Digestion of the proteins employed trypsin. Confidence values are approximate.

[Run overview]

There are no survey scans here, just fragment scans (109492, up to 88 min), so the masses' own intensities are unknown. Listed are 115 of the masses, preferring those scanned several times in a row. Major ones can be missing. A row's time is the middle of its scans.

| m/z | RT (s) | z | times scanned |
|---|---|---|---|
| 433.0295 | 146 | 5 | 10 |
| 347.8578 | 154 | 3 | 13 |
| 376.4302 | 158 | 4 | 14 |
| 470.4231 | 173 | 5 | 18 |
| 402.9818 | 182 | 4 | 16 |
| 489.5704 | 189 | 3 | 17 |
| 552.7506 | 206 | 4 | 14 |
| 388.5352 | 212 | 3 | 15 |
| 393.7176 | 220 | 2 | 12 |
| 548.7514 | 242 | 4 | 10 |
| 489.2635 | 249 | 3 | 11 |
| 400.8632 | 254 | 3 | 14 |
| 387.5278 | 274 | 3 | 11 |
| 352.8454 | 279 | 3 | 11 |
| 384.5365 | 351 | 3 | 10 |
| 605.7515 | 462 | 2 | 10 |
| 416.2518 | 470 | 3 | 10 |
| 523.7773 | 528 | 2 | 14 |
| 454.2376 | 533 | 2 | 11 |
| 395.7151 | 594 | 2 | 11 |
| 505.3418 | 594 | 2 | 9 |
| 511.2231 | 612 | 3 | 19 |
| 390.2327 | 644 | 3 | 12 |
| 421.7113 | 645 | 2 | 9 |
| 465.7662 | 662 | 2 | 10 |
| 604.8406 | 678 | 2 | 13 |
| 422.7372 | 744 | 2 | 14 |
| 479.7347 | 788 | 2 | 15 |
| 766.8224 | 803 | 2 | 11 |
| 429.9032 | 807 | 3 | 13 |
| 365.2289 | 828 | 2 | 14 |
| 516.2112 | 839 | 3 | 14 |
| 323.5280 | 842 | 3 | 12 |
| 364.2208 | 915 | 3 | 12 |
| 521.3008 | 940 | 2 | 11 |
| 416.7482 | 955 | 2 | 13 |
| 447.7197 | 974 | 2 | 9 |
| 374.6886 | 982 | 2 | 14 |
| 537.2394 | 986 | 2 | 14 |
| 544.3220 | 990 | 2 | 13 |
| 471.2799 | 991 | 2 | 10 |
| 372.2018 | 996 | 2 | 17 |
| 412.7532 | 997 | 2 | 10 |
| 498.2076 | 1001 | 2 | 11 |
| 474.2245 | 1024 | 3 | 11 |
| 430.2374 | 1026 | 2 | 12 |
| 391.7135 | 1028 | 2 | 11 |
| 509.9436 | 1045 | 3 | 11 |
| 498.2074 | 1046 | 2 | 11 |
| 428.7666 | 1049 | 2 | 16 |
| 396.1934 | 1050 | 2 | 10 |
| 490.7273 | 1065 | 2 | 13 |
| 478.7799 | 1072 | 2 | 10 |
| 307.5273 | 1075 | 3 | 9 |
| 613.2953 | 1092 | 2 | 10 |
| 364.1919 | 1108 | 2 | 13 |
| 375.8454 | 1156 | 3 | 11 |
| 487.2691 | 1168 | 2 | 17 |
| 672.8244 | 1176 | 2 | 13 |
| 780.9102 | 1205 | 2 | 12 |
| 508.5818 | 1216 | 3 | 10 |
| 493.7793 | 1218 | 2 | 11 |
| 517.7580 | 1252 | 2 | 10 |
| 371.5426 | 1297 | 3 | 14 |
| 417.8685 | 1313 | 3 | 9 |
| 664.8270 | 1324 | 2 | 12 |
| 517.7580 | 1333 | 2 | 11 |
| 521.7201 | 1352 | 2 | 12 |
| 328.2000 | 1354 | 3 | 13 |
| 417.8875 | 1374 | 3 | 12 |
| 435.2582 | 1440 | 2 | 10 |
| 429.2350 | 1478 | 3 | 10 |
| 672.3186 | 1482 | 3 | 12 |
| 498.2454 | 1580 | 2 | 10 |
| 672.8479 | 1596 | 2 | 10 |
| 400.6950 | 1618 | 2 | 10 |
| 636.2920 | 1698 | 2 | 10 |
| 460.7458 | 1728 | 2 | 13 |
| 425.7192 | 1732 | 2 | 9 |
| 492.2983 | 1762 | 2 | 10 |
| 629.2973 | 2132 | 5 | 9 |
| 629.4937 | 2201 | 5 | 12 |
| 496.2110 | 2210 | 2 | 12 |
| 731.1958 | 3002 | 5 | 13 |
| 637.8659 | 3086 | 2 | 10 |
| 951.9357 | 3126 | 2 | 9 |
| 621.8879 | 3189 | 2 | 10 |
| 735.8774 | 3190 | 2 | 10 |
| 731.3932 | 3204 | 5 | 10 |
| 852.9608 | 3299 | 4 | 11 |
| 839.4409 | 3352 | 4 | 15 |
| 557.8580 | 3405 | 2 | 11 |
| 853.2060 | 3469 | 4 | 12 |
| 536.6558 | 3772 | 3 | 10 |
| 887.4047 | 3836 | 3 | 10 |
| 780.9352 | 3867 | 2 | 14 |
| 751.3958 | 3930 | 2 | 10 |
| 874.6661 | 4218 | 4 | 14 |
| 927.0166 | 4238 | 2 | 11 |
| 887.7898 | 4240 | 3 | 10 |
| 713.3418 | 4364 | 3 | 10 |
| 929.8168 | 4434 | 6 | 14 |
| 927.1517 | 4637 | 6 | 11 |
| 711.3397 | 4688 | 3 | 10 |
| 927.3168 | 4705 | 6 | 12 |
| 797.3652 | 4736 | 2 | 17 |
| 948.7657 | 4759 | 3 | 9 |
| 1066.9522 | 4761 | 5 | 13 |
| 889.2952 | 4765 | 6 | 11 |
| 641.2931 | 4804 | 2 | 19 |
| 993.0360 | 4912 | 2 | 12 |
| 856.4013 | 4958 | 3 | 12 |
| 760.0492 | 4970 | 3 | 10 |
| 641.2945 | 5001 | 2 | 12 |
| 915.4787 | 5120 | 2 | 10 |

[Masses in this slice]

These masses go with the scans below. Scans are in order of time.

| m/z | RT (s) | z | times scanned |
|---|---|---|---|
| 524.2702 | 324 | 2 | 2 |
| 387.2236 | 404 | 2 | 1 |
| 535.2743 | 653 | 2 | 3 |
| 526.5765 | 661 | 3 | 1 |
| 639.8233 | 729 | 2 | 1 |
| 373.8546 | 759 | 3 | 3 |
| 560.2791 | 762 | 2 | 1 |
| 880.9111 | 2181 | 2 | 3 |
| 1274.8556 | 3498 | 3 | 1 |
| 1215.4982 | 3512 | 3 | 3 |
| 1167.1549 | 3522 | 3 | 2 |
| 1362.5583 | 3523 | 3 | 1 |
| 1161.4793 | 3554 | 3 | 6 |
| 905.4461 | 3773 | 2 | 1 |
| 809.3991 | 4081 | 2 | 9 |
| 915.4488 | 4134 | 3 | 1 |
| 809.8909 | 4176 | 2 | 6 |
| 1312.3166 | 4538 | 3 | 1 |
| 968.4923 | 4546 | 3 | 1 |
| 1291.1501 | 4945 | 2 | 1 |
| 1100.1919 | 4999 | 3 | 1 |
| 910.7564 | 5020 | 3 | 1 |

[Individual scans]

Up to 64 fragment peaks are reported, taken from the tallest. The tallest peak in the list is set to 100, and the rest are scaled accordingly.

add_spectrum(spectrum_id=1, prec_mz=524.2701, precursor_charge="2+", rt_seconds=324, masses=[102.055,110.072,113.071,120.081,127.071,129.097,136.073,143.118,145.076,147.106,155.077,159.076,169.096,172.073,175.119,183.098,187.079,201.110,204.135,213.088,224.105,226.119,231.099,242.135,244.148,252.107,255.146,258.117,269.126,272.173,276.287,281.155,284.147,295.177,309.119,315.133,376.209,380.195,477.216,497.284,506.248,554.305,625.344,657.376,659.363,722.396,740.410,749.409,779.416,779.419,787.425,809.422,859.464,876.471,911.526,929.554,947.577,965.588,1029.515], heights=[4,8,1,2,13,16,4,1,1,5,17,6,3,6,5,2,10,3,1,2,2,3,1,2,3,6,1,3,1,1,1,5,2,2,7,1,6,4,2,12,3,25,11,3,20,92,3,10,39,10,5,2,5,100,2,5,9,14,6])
Assigned peaks: 876.471 [y10]; 722.396 [y8]; 779.416 [y9]; 554.305 [y6]; 497.284 [y5]; 625.344 [y7]; 309.119 [b4-NH3]; 172.073 [b2]; 175.119 [y1]; 380.195 [internal PGPAG]; 226.119 [internal GPA]; 169.096 [internal PA]; 477.216 [b6-NH3]; 269.126 [b3]; 272.173 [y2]; 255.146 [y2-NH3]
Candidate sequences: {"GNPGPAGPAGPR": "secure, 99%"}

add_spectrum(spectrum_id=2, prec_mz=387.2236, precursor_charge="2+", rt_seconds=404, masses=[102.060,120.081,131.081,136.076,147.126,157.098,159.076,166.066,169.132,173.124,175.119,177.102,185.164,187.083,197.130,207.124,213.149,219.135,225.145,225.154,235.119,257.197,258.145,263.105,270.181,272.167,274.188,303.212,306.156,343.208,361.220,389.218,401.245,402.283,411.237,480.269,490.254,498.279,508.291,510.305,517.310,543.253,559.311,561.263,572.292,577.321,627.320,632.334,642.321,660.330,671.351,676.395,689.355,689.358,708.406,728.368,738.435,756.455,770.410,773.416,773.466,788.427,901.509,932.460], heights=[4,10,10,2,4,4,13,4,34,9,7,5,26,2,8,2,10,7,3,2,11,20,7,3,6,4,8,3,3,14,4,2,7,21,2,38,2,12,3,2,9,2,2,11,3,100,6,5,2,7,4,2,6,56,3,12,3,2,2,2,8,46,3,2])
Assigned peaks: 577.321 [y5]; 480.269 [y4]; 169.132 [a2]; 343.208 [y3]; 197.130 [b2]; 175.119 [y1]; 272.167 [y2]; 306.156 [internal PHA]; 676.395 [y6]
Candidate sequences: {"PVPHAPR": "secure, 99%"}

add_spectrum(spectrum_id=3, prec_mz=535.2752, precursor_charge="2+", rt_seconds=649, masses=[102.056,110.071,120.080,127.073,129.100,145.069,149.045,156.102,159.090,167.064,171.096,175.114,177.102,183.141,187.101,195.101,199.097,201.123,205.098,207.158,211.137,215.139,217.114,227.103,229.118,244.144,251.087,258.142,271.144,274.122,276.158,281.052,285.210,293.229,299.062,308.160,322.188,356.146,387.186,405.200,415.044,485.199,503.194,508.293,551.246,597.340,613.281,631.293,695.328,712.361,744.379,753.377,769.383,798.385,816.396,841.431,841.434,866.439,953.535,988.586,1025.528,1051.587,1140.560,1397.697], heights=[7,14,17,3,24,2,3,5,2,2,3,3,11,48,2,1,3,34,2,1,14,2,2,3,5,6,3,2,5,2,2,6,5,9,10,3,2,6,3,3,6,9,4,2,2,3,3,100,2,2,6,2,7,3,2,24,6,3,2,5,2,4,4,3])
Assigned peaks: 631.293 [y5]; 201.123 [a2]; 841.431 [y7]; 102.056 [a1]; 356.146 [internal PEE]; 744.379 [y6]; 229.118 [b2]; 613.281 [y5-H2O]; 387.186 [y3-H2O]; 405.200 [y3]; 308.160 [b3-H2O]; 695.328 [internal PIPEEE]; 276.158 [y2]; 258.142 [y2-H2O]
Candidate sequences: {"EVPIPEEEK": "probable, 85%", "another sequence or form": "outside chance, 15%"}

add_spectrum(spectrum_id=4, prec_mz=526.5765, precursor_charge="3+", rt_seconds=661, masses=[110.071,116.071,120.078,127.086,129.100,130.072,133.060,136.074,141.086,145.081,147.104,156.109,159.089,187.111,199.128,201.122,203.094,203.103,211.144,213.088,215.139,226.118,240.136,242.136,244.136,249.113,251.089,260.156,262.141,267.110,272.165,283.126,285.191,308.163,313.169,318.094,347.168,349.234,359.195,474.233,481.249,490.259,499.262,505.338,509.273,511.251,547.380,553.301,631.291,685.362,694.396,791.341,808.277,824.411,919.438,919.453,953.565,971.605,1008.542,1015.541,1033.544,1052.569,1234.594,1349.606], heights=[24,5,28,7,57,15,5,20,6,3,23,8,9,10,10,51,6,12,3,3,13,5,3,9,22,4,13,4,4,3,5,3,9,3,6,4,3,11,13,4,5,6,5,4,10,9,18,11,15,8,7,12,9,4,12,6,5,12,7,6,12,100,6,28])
Assigned peaks: 201.122 [a2]; 1349.606 [y12]; 359.195 [y3]; 919.438 [y8]; 791.341 [y7]; 1234.594 [y11]; 262.141 [y2]
Candidate sequences: {"DLDDSIKDSETPDK": "probable, 90%"}

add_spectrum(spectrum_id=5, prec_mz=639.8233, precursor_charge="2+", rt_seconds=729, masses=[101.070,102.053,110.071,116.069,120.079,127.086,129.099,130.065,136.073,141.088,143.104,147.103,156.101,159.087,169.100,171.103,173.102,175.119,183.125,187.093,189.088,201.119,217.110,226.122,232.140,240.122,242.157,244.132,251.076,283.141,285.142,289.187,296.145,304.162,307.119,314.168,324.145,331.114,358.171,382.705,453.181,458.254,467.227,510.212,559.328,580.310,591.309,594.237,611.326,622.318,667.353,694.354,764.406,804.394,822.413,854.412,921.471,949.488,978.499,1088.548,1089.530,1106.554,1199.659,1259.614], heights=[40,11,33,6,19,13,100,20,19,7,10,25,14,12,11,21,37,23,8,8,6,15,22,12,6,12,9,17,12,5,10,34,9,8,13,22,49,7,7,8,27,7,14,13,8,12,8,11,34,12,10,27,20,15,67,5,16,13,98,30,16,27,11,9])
Assigned peaks: 978.499 [y8]; 822.413 [y6]; 101.070 [immonium Q]; 1088.548 [y9-H2O]; 694.354 [y5]; 1106.554 [y9]; 175.119 [y1]; 136.073 [immonium Y]; 1089.530 [y9-NH3]; 921.471 [y7]; 804.394 [y6-H2O]; 467.227 [y3]; 580.310 [y4]; 304.162 [y2]; 358.171 [b4]; 283.141 [b3-H2O]
Candidate sequences: {"TAQGVQNLYER": "secure, 99%"}

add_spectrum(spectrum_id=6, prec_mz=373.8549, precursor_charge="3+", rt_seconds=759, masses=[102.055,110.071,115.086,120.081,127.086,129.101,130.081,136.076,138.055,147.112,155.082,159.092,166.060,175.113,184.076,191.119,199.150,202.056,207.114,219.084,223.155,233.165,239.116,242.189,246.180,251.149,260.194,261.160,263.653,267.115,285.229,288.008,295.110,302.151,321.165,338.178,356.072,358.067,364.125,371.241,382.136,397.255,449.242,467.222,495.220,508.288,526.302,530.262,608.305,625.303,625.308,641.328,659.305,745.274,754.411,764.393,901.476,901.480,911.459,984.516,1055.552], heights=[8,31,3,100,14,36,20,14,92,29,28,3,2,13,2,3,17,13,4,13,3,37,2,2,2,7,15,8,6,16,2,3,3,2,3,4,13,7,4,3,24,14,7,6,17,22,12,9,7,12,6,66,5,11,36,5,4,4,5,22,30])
Assigned peaks: 120.081 [immonium F]; 641.328 [y5]; 754.411 [y6]; 129.101 [y1-H2O]; 110.071 [immonium H]; 147.112 [y1]; 155.082 [b2-CH4SO]; 382.136 [internal DEH]; 984.516 [y8-CH4SO]; 508.288 [y4-H2O]; 495.220 [internal IDEH]; 260.194 [y2]; 397.255 [y3]; 219.084 [b2]; 526.302 [y4]; 530.262 [b5-CH4SO]; 102.055 [immonium E]; 263.653 [y4++]; 659.305 [b6-CH4SO]; 901.476 [y7]; 364.125 [internal DEH-H2O]; 321.165 [y5++]; 302.151 [b3-CH4SO]
Candidate sequences: {"AM[Oxidation]FIDEHLK": "secure, 99%"}

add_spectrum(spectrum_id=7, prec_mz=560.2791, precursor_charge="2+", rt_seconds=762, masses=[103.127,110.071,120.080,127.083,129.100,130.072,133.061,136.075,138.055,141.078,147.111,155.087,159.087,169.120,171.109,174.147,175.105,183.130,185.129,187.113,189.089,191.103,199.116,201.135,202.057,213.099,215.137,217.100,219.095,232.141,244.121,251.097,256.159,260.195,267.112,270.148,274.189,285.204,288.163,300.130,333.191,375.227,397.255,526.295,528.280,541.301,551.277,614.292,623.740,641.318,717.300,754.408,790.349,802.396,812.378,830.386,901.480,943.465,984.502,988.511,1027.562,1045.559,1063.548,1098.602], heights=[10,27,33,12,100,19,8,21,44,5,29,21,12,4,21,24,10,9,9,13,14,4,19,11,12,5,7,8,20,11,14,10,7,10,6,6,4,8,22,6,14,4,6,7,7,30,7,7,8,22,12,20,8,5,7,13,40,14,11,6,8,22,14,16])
Same neutral mass as scan 6, at another charge and at about the same time. Recurring here: that scan's y1, y2, y3, y4, y5, y6 and y7.
Assigned peaks: 129.100 [y1-H2O]; 901.480 [y7]; 120.080 [immonium F]; 147.111 [y1]; 110.071 [immonium H]; 641.318 [y5]; 754.408 [y6]; 984.502 [y8-CH4SO]; 260.195 [y2]; 551.277 [precursor-H2O++]; 526.295 [y4]; 397.255 [y3]
Candidate sequences: {"AM[Oxidation]FIDEHLK": "secure, 99%"}

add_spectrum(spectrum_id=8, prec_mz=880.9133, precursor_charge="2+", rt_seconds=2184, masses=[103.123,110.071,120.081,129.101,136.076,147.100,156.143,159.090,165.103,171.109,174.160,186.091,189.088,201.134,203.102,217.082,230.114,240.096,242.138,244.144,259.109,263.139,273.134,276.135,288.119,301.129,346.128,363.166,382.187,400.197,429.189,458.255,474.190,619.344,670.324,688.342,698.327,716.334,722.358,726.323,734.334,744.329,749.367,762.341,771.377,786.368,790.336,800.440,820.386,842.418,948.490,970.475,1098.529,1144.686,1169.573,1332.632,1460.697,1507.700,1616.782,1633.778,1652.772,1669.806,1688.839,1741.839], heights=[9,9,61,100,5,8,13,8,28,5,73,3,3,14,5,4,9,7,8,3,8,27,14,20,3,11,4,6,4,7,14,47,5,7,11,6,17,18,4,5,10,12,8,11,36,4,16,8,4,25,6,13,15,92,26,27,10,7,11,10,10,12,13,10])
Assigned peaks: 458.255 [y3]; 771.377 [y6]; 1332.632 [y11]; 1169.573 [y10]; 842.418 [y7]; 1098.529 [y9]; 273.134 [a2]; 429.189 [b3]; 970.475 [y8]; 301.129 [b2]; 1460.697 [y12]; 159.090 [immonium W]; 363.166 [internal QYA]; 136.076 [immonium Y]
Candidate sequences: {"NWQYAQQAPTDPWR": "secure, 99%"}

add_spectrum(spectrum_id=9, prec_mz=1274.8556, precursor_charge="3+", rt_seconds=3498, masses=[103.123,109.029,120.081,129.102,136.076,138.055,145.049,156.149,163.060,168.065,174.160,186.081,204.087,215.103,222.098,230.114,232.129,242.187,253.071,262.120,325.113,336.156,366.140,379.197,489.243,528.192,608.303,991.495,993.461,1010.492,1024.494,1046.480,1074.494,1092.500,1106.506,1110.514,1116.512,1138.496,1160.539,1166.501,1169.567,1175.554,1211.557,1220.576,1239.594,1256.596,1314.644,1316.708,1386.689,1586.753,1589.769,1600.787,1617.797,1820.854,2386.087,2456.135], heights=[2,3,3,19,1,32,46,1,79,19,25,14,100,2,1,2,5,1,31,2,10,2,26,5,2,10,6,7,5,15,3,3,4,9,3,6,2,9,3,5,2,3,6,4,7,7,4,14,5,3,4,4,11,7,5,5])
Assigned peaks: 204.087 [ox HexNAc]; 138.055 [ox HexNAc fragment]; 366.140 [ox HexHexNAc]; 168.065 [ox HexNAc-2H2O]; 1010.492 [b9]; 1617.797 [Y0]; 528.192 [ox Hex2HexNAc]; 1239.594 [b11]; 1820.854 [Y1]; 608.303 [y5]; 232.129 [y2]; 993.461 [b9-NH3]; 379.197 [y3]; 120.081 [immonium F]; 1169.567 [y10]; 262.120 [internal FN]; 336.156 [b3]; 489.243 [y4-H2O]; 215.103 [y2-NH3]; 230.114 [internal TQ]; 136.076 [immonium Y]
Candidate sequences: {"AYTINSFNVTQFNV with an N-glycan of about 2205 Da, composition not settled": "probable, 90%"}

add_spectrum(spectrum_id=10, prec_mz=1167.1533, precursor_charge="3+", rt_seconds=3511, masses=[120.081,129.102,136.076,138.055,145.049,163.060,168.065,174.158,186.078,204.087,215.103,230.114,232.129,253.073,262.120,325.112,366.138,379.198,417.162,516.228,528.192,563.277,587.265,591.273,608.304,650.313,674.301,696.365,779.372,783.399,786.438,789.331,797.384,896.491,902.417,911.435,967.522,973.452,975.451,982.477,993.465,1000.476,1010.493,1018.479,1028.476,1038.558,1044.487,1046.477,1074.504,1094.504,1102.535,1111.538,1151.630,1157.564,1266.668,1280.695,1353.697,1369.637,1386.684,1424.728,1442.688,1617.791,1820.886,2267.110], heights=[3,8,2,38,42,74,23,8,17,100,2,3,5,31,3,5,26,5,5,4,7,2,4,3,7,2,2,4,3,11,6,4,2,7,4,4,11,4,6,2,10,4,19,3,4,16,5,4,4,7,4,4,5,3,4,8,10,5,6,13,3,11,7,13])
Assigned peaks: 204.087 [ox HexNAc]; 138.055 [ox HexNAc fragment]; 366.138 [ox HexHexNAc]; 168.065 [ox HexNAc-2H2O]; 1010.493 [b9]; 186.078 [ox HexNAc-H2O]; 1617.791 [Y0]; 993.465 [b9-NH3]; 1094.504 [b10-NH3]; 1820.886 [Y1]; 528.192 [ox Hex2HexNAc]; 608.304 [y5]; 1386.684 [b12]; 379.198 [y3]; 1369.637 [b12-NH3]; 232.129 [y2]; 1111.538 [b10]; 911.435 [b8]; 779.372 [b7-H2O]; 120.081 [immonium F]; 591.273 [y5-NH3]; 262.120 [internal FN]; 230.114 [internal TQ]; 215.103 [y2-NH3]; 563.277 [b5]; 797.384 [b7]; 136.076 [immonium Y]; 650.313 [b6]
Candidate sequences: {"AYTINSFNVTQFNV carrying about 1882 Da of N-glycan of unsettled composition": "probable, 90%"}

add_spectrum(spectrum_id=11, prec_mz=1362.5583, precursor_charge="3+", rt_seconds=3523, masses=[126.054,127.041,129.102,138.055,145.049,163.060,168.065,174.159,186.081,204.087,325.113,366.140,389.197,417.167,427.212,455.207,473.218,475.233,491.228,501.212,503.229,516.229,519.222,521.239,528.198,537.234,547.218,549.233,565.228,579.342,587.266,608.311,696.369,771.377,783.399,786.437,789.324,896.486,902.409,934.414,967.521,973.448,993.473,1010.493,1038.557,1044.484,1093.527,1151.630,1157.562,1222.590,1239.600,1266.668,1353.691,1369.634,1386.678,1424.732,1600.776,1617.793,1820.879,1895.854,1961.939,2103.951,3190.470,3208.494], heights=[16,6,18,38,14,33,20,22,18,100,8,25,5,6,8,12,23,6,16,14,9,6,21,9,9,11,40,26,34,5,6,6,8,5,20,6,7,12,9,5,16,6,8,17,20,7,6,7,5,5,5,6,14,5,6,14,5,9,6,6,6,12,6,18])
Assigned peaks: 204.087 [ox HexNAc]; 138.055 [ox HexNAc fragment]; 366.140 [ox HexHexNAc]; 168.065 [ox HexNAc-2H2O]; 1010.493 [b9]; 491.228 [internal TQFN]; 528.198 [ox Hex2HexNAc]; 1617.793 [Y0]; 993.473 [b9-NH3]; 608.311 [y5]; 1093.527 [b10-H2O]; 1820.879 [Y1]; 1386.678 [b12]; 1222.590 [b11-NH3]; 1239.600 [b11]; 1369.634 [b12-NH3]
Candidate sequences: {"AYTINSFNVTQFNV carrying about 2466 Da of N-glycan of unsettled composition, taking the precursor as the M+2 isotope peak": "probable, 90%"}

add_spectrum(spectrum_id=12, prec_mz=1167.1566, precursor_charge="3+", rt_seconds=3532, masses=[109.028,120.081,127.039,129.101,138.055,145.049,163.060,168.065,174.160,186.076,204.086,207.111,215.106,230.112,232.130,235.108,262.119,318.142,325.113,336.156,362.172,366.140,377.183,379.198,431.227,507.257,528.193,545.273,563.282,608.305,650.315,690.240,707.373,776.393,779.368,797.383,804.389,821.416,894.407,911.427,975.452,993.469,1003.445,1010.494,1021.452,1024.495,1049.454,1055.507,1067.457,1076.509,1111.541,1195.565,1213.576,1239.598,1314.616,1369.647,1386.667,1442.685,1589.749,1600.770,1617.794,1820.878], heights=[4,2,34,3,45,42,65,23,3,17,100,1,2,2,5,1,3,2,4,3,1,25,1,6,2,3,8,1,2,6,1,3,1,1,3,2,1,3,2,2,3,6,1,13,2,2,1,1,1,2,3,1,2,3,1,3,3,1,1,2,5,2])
Assigned peaks: 204.086 [ox HexNAc]; 138.055 [ox HexNAc fragment]; 366.140 [ox HexHexNAc]; 168.065 [ox HexNAc-2H2O]; 186.076 [ox HexNAc-H2O]; 1010.494 [b9]; 528.193 [ox Hex2HexNAc]; 608.305 [y5]; 379.198 [y3]; 993.469 [b9-NH3]; 232.130 [y2]; 1617.794 [Y0]; 1386.667 [b12]; 262.119 [internal FN]; 821.416 [y7]; 1239.598 [b11]; 779.368 [b7-H2O]; 507.257 [y4]; 1111.541 [b10]; 336.156 [b3]; 1369.647 [b12-NH3]; 120.081 [immonium F]; 230.112 [internal TQ]; 1820.878 [Y1]; 797.383 [b7]; 894.407 [b8-NH3]; 431.227 [b4-H2O]; 563.282 [b5]; 911.427 [b8]; 318.142 [b3-H2O]; 707.373 [y6]; 207.111 [a2]; 650.315 [b6]; 362.172 [y3-NH3]; 804.389 [y7-NH3]; 377.183 [internal TQF]; 1055.507 [y9]; 235.108 [b2]; 545.273 [b5-H2O]
Candidate sequences: {"AYTINSFNVTQFNV with an N-glycan of about 1882 Da, composition not settled": "probable, 90%"}

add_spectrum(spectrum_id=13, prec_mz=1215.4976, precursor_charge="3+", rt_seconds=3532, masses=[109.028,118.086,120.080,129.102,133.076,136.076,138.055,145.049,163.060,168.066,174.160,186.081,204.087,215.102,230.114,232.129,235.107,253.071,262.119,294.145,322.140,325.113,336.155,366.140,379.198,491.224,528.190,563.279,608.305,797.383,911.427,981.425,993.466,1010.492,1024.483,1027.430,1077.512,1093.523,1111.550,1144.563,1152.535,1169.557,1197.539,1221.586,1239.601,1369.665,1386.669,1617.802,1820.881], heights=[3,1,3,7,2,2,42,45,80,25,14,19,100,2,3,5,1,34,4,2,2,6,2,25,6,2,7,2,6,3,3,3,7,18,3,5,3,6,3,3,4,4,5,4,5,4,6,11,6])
Assigned peaks: 204.087 [ox HexNAc]; 138.055 [ox HexNAc fragment]; 168.066 [ox HexNAc-2H2O]; 366.140 [ox HexHexNAc]; 1010.492 [b9]; 1617.802 [Y0]; 993.466 [b9-NH3]; 528.190 [ox Hex2HexNAc]; 1386.669 [b12]; 608.305 [y5]; 1093.523 [b10-H2O]; 379.198 [y3]; 1820.881 [Y1]; 1239.601 [b11]; 232.129 [y2]; 1221.586 [b11-H2O]; 262.119 [internal FN]; 1152.535 [y10-NH3]; 1169.557 [y10]; 797.383 [b7]; 1111.550 [b10]; 230.114 [internal TQ]; 120.080 [immonium F]; 911.427 [b8]; 563.279 [b5]; 491.224 [internal TQFN]; 136.076 [immonium Y]; 215.102 [y2-NH3]; 336.155 [b3]; 118.086 [y1]; 235.107 [b2]
Candidate sequences: {"AYTINSFN[Glycan:HexNAc2Hex10]VTQFNV": "probable, 90%"}

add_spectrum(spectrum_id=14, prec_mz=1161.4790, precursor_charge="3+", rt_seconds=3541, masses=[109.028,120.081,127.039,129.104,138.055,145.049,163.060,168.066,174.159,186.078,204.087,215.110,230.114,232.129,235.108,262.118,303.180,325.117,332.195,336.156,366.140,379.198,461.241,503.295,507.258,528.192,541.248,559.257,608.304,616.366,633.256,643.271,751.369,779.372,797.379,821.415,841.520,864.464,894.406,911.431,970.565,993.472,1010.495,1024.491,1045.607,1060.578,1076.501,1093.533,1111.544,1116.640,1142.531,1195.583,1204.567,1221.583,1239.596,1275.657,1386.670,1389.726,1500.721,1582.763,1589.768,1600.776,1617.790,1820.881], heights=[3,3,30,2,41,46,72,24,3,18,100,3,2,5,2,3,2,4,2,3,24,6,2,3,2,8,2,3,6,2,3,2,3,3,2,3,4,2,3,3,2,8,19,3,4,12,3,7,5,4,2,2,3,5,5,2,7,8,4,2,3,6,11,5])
Assigned peaks: 204.087 [ox HexNAc]; 138.055 [ox HexNAc fragment]; 366.140 [ox HexHexNAc]; 168.066 [ox HexNAc-2H2O]; 1010.495 [b9]; 186.078 [ox HexNAc-H2O]; 1617.790 [Y0]; 993.472 [b9-NH3]; 528.192 [ox Hex2HexNAc]; 1386.670 [b12]; 1093.533 [b10-H2O]; 608.304 [y5]; 379.198 [y3]; 1820.881 [Y1]; 1239.596 [b11]; 232.129 [y2]; 1111.544 [b10]; 1221.583 [b11-H2O]; 1500.721 [b13]; 821.415 [y7]; 262.118 [internal FN]; 120.081 [immonium F]; 779.372 [b7-H2O]; 336.156 [b3]; 911.431 [b8]; 894.406 [b8-NH3]; 507.258 [y4]; 797.379 [b7]; 235.108 [b2]; 230.114 [internal TQ]
Candidate sequences: {"AYTINSFN[Glycan:HexNAc2Hex9]VTQFNV": "probable, 90%"}

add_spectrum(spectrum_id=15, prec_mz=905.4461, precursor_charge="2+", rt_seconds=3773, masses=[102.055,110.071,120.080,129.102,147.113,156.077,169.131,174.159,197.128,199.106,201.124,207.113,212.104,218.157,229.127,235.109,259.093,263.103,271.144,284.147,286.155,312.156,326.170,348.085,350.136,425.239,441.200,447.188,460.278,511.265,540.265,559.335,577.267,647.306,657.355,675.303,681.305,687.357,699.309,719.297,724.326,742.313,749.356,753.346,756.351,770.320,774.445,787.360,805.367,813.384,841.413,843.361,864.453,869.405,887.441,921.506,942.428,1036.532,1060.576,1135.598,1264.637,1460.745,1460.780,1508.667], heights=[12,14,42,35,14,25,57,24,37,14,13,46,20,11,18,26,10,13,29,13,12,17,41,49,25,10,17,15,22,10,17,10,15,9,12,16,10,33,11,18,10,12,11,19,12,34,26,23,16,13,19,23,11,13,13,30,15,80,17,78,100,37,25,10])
Assigned peaks: 1264.637 [y11]; 1036.532 [y9]; 1135.598 [y10]; 207.113 [a2]; 120.080 [immonium F]; 326.170 [internal PVE]; 129.102 [y1-H2O]; 921.506 [y8]; 774.445 [y7]; 235.109 [b2]; 350.136 [b3]; 1460.780 [y13]; 460.278 [y4]; 441.200 [internal DPVE]; 312.156 [internal DPV]; 540.265 [internal PVEVD]; 675.303 [b6]; 447.188 [b4]; 147.113 [y1]; 201.124 [y2-NH3]; 756.351 [b7-H2O]; 102.055 [immonium E]; 425.239 [internal PVEV]; 647.306 [a6]
Candidate sequences: {"SFDPVEVDFSQVIEAK": "secure, 99%"}

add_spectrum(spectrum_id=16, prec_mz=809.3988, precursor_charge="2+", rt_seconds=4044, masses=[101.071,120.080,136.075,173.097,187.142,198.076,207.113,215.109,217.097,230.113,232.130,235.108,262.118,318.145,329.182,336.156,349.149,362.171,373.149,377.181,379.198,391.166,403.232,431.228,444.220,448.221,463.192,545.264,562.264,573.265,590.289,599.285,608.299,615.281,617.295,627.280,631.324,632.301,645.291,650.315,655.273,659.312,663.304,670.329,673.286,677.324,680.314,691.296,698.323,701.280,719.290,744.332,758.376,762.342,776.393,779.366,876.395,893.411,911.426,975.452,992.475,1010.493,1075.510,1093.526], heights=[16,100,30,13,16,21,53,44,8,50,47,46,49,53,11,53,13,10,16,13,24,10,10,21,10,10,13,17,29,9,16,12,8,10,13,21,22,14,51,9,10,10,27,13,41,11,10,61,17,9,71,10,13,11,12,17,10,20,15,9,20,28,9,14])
Assigned peaks: 120.080 [immonium F]; 318.145 [b3-H2O]; 336.156 [b3]; 207.113 [a2]; 230.113 [internal TQ]; 262.118 [internal FN]; 232.130 [y2]; 235.108 [b2]; 136.075 [immonium Y]; 1010.493 [b9]; 379.198 [y3]; 431.228 [b4-H2O]; 893.411 [b8-H2O]; 992.475 [b9-H2O]; 779.366 [b7-H2O]; 590.289 [y5-H2O]; 101.071 [immonium Q]; 911.426 [b8]; 1093.526 [b10-H2O]; 632.301 [b6-H2O]; 463.192 [internal NSFN]; 349.149 [internal NSF]; 377.181 [internal TQF]; 329.182 [internal TIN]; 448.221 [internal SFNV]; 362.171 [y3-NH3]; 650.315 [b6]; 608.299 [y5]; 217.097 [b2-H2O]
Candidate sequences: {"AYTINSFNVTQFNV": "secure, 99%"}

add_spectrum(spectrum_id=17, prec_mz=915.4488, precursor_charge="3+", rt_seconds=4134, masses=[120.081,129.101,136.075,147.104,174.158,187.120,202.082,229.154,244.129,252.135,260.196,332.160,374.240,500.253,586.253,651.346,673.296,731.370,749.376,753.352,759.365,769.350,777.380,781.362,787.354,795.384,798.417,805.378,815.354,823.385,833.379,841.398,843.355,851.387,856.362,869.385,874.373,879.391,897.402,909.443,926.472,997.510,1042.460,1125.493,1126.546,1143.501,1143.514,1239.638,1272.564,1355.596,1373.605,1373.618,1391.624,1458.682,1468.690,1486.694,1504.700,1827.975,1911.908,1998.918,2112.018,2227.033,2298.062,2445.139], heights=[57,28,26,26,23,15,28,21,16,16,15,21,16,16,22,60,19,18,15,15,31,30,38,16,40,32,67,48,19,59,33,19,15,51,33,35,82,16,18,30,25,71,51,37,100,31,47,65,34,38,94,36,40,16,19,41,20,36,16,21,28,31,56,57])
Assigned peaks: 1126.546 [y10]; 874.373 [b9]; 997.510 [y9]; 798.417 [y7]; 1239.638 [y11]; 651.346 [y6]; 120.081 [immonium F]; 1042.460 [b11]; 1486.694 [b15-H2O]; 1391.624 [b14]; 1125.493 [b12-H2O]; 1373.618 [b14-H2O]; 1272.564 [b13-H2O]; 856.362 [b9-H2O]; 1143.501 [b12]; 909.443 [b18++]; 202.082 [internal SGG]; 129.101 [y1-H2O]; 136.075 [immonium Y]; 926.472 [y8]; 586.253 [b5]; 1504.700 [b15]; 673.296 [b6]; 374.240 [y3]; 260.196 [y2]
Candidate sequences: {"N[Deamidated]GHLYSGGSPATFTLIEAQFGGYNLK at M+1": "probable, 90%"}

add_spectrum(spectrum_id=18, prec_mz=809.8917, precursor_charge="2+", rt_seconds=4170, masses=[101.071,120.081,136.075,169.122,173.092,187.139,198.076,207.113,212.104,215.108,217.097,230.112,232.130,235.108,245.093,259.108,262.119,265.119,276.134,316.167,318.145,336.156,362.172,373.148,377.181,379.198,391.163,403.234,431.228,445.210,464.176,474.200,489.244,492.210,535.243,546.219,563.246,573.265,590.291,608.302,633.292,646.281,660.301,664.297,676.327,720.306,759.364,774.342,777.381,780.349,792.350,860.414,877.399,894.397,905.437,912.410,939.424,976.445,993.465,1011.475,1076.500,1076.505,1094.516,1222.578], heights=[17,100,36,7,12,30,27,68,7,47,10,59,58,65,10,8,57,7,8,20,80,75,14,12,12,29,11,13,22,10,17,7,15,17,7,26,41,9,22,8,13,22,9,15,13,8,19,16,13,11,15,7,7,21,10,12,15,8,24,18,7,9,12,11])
Against scan 16, the neutral mass is about 0.99 Da heavier. The peaks in common include that scan's b2, b3, y2, y3 and y5. Shifted by that mass: that scan's b8 to 912.410, b9 to 1011.475.
Assigned peaks: 120.081 [immonium F]; 318.145 [b3-H2O]; 336.156 [b3]; 207.113 [a2]; 235.108 [b2]; 230.112 [internal TQ]; 232.130 [y2]; 262.119 [internal FN]; 136.075 [immonium Y]; 379.198 [y3]; 993.465 [b9-H2O]; 431.228 [b4-H2O]; 590.291 [y5-H2O]; 894.397 [b8-H2O]; 1011.475 [b9]; 101.071 [immonium Q]; 464.176 [internal N[Deamidated]SFN]; 489.244 [y4-H2O]; 362.172 [y3-NH3]; 633.292 [b6-H2O]; 912.410 [b8]; 1094.516 [b10-H2O]; 377.181 [internal TQF]; 1222.578 [b11-H2O]; 780.349 [b7-H2O]; 217.097 [b2-H2O]; 276.134 [internal QF]; 608.302 [y5]; 212.104 [internal TQ-H2O]; 265.119 [internal YT]
Candidate sequences: {"AYTIN[Deamidated]SFNVTQFNV": "uncertain, 55%", "AYTINSFN[Deamidated]VTQFNV": "outside chance, 30%"}

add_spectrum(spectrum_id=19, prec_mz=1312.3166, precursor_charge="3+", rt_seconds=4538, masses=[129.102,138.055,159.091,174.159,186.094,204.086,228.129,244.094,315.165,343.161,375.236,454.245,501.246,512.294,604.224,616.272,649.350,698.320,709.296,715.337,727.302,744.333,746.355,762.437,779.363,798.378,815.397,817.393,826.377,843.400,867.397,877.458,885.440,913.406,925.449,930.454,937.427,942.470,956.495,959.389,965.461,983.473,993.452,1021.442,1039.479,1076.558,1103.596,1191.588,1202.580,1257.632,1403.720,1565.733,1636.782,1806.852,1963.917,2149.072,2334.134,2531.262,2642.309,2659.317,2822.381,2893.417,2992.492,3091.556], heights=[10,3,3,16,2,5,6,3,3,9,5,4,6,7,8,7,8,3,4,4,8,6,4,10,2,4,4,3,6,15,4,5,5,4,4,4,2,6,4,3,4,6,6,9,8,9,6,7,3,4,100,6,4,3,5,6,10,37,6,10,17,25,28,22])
Assigned peaks: 2531.262 [y24]; 843.400 [b7]; 762.437 [y6]; 343.161 [b3]; 1076.558 [y9]; 649.350 [y5]; 727.302 [b6-NH3]; 512.294 [y4]; 1191.588 [y10]; 826.377 [b7-NH3]; 2149.072 [y21]; 744.333 [b6]; 501.246 [internal WTNV]; 942.470 [b8]; 2642.309 [y25-H2O]; 1565.733 [y14]; 877.458 [y7]; 375.236 [y3]; 454.245 [internal PVWA]; 1636.782 [y15]; 1257.632 [b11-H2O]; 925.449 [b8-NH3]; 159.091 [immonium W]; 315.165 [a3]
Candidate sequences: {"VQDWTNVVVAYEPVWAIGTGLAATSDDAQDIHHSIR": "probable, 90%"}

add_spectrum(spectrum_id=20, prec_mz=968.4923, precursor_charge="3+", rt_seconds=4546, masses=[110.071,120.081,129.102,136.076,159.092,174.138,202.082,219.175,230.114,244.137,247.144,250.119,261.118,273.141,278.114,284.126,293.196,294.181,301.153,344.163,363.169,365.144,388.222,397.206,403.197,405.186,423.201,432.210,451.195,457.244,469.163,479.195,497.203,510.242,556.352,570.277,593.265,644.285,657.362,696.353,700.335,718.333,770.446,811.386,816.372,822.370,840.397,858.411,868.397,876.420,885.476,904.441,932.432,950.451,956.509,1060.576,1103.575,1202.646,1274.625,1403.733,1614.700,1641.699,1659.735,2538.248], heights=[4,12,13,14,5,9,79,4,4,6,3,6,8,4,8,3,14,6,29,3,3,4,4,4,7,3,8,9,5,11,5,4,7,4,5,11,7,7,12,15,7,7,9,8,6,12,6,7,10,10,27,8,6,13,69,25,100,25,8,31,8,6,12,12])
Assigned peaks: 1103.575 [y9]; 202.082 [internal SN]; 956.509 [y8]; 1403.733 [y12]; 301.153 [internal SNV]; 885.476 [y7]; 1202.646 [y10]; 136.076 [immonium Y]; 129.102 [y1-H2O]; 120.081 [immonium F]; 657.362 [y5]; 457.244 [y3]; 770.446 [y6]; 294.181 [y2]; 110.071 [immonium H]; 247.144 [internal VF]
Candidate sequences: {"HLEYVFNGSPDIKSNVFADLSLYFK": "probable, 90%"}

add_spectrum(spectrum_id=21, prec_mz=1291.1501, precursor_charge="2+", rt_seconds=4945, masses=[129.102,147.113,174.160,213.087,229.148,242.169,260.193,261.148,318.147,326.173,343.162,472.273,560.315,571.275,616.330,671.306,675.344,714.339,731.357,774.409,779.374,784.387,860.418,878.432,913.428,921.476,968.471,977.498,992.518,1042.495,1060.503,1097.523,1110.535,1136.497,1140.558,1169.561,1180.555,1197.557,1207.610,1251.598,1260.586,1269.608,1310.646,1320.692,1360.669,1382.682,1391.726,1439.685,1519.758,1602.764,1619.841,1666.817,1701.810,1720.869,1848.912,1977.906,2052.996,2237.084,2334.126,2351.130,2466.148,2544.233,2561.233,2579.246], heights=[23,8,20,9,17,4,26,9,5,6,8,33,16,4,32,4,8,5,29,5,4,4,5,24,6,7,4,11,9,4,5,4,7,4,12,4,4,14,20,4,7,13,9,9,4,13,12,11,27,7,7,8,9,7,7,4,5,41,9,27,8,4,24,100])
Assigned peaks: 1207.610 [y11]; 560.315 [y5]; 1391.726 [y13]; 1320.692 [y12]; 992.518 [y9]; 675.344 [y6]; 921.476 [y8]; 1619.841 [y15]; 1720.869 [y16]; 774.409 [y7]; 860.418 [b8]; 714.339 [b7-H2O]; 318.147 [b3]
Candidate sequences: {"M[Oxidation]LGLTEAQTVEALSQAFVDGQSLR at M+1": "secure, 99%"}

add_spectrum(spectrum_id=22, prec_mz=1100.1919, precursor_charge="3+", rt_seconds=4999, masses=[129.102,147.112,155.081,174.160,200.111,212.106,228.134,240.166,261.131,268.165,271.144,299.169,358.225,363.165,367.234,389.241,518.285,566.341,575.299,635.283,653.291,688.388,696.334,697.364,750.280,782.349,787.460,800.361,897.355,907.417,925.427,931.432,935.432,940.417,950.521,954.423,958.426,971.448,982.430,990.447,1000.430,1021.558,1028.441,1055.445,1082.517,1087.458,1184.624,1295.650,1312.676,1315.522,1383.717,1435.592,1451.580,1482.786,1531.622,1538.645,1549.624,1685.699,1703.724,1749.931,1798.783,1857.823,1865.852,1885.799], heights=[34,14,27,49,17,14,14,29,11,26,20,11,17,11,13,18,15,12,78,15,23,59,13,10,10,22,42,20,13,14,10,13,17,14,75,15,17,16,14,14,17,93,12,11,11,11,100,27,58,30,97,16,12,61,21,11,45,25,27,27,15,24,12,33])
Assigned peaks: 1184.624 [y10]; 1383.717 [y12]; 1021.558 [y9]; 575.299 [y5]; 950.521 [y8]; 1482.786 [y13]; 688.388 [y6]; 1312.676 [y11]; 1549.624 [b15]; 787.460 [y7]; 129.102 [y1-H2O]; 1295.650 [y11-NH3]; 155.081 [internal PG]; 1703.724 [b17]; 1749.931 [y16]; 268.165 [internal PGI]; 1685.699 [b17-H2O]; 653.291 [b6]; 782.349 [b7-H2O]; 1531.622 [b15-H2O]; 800.361 [b7]; 389.241 [y3]; 958.426 [b9]; 1435.592 [b14]; 518.285 [y4]; 1798.783 [b18-H2O]; 635.283 [b6-H2O]; 940.417 [b9-H2O]; 147.112 [y1]; 367.234 [internal PGIV]; 363.165 [internal AQY]; 1087.458 [b10-H2O]; 299.169 [internal VAQ]
Candidate sequences: {"FSPYGTFGTM[Oxidation]SGGENPGIVAQYAYVIGELEK": "secure, 99%"}

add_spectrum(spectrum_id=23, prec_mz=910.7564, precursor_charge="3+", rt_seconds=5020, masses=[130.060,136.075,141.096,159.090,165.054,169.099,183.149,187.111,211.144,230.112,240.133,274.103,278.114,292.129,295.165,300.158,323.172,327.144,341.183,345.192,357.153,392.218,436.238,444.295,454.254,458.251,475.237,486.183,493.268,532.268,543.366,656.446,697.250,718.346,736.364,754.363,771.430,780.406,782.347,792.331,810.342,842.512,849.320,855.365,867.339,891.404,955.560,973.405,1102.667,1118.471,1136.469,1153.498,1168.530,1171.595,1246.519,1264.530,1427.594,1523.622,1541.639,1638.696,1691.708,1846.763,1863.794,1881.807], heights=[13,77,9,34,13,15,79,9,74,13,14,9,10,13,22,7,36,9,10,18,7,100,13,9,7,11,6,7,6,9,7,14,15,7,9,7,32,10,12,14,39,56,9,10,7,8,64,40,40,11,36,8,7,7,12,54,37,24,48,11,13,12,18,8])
Assigned peaks: 392.218 [y3]; 183.149 [internal PL-CO]; 136.075 [immonium Y]; 211.144 [internal PL]; 1264.530 [b9]; 1541.639 [b11]; 973.405 [b7]; 810.342 [b6]; 1427.594 [b10]; 1136.469 [b8]; 159.090 [immonium W]; 1523.622 [b11-H2O]; 295.165 [y2]; 1863.794 [b15-H2O]; 792.331 [b6-H2O]; 240.133 [internal PAA]; 1691.708 [b13-H2O]; 292.129 [internal YQ]; 1246.519 [b9-H2O]; 782.347 [a6]; 1638.696 [b12]; 855.365 [b13++]; 278.114 [internal YN]; 341.183 [internal PAAT]; 736.364 [y6]; 1881.807 [b15]; 493.268 [y4]
Candidate sequences: {"EEDWHLYYQYNPAATIWGTPLY": "secure, 99%"}

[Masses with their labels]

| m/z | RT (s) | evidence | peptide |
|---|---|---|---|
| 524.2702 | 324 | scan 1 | GNPGPAGPAGPR |
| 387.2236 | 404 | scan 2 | PVPHAPR |
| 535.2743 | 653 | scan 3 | EVPIPEEEK |
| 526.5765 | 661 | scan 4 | DLDDSIKDSETPDK |
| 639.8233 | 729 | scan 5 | TAQGVQNLYER |
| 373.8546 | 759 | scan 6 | AM[Oxidation]FIDEHLK |
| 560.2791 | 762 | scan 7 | AM[Oxidation]FIDEHLK |
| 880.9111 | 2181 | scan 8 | NWQYAQQAPTDPWR |
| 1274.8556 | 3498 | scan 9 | AYTINSFNVTQFNV, glycosylated (about 2205 Da of glycan, composition uncertain) |
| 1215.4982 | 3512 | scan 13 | AYTINSFN[Glycan:HexNAc2Hex10]VTQFNV |
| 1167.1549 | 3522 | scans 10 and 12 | AYTINSFNVTQFNV plus an N-glycan near 1882 Da; its composition is open |
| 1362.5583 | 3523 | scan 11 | AYTINSFNVTQFNV, glycosylated (about 2466 Da of glycan, composition uncertain), taking the precursor as the M+2 isotope peak |
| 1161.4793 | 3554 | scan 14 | AYTINSFN[Glycan:HexNAc2Hex9]VTQFNV |
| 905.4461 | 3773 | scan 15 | SFDPVEVDFSQVIEAK |
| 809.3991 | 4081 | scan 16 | AYTINSFNVTQFNV |
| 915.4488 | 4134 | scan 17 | N[Deamidated]GHLYSGGSPATFTLIEAQFGGYNLK at M+1 |
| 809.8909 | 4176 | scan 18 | AYTIN[Deamidated]SFNVTQFNV (site uncertain) |
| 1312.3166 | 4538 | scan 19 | VQDWTNVVVAYEPVWAIGTGLAATSDDAQDIHHSIR |
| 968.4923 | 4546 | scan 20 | HLEYVFNGSPDIKSNVFADLSLYFK |
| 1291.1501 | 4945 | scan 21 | M[Oxidation]LGLTEAQTVEALSQAFVDGQSLR at M+1 |
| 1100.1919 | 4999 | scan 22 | FSPYGTFGTM[Oxidation]SGGENPGIVAQYAYVIGELEK |
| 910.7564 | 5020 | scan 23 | EEDWHLYYQYNPAATIWGTPLY |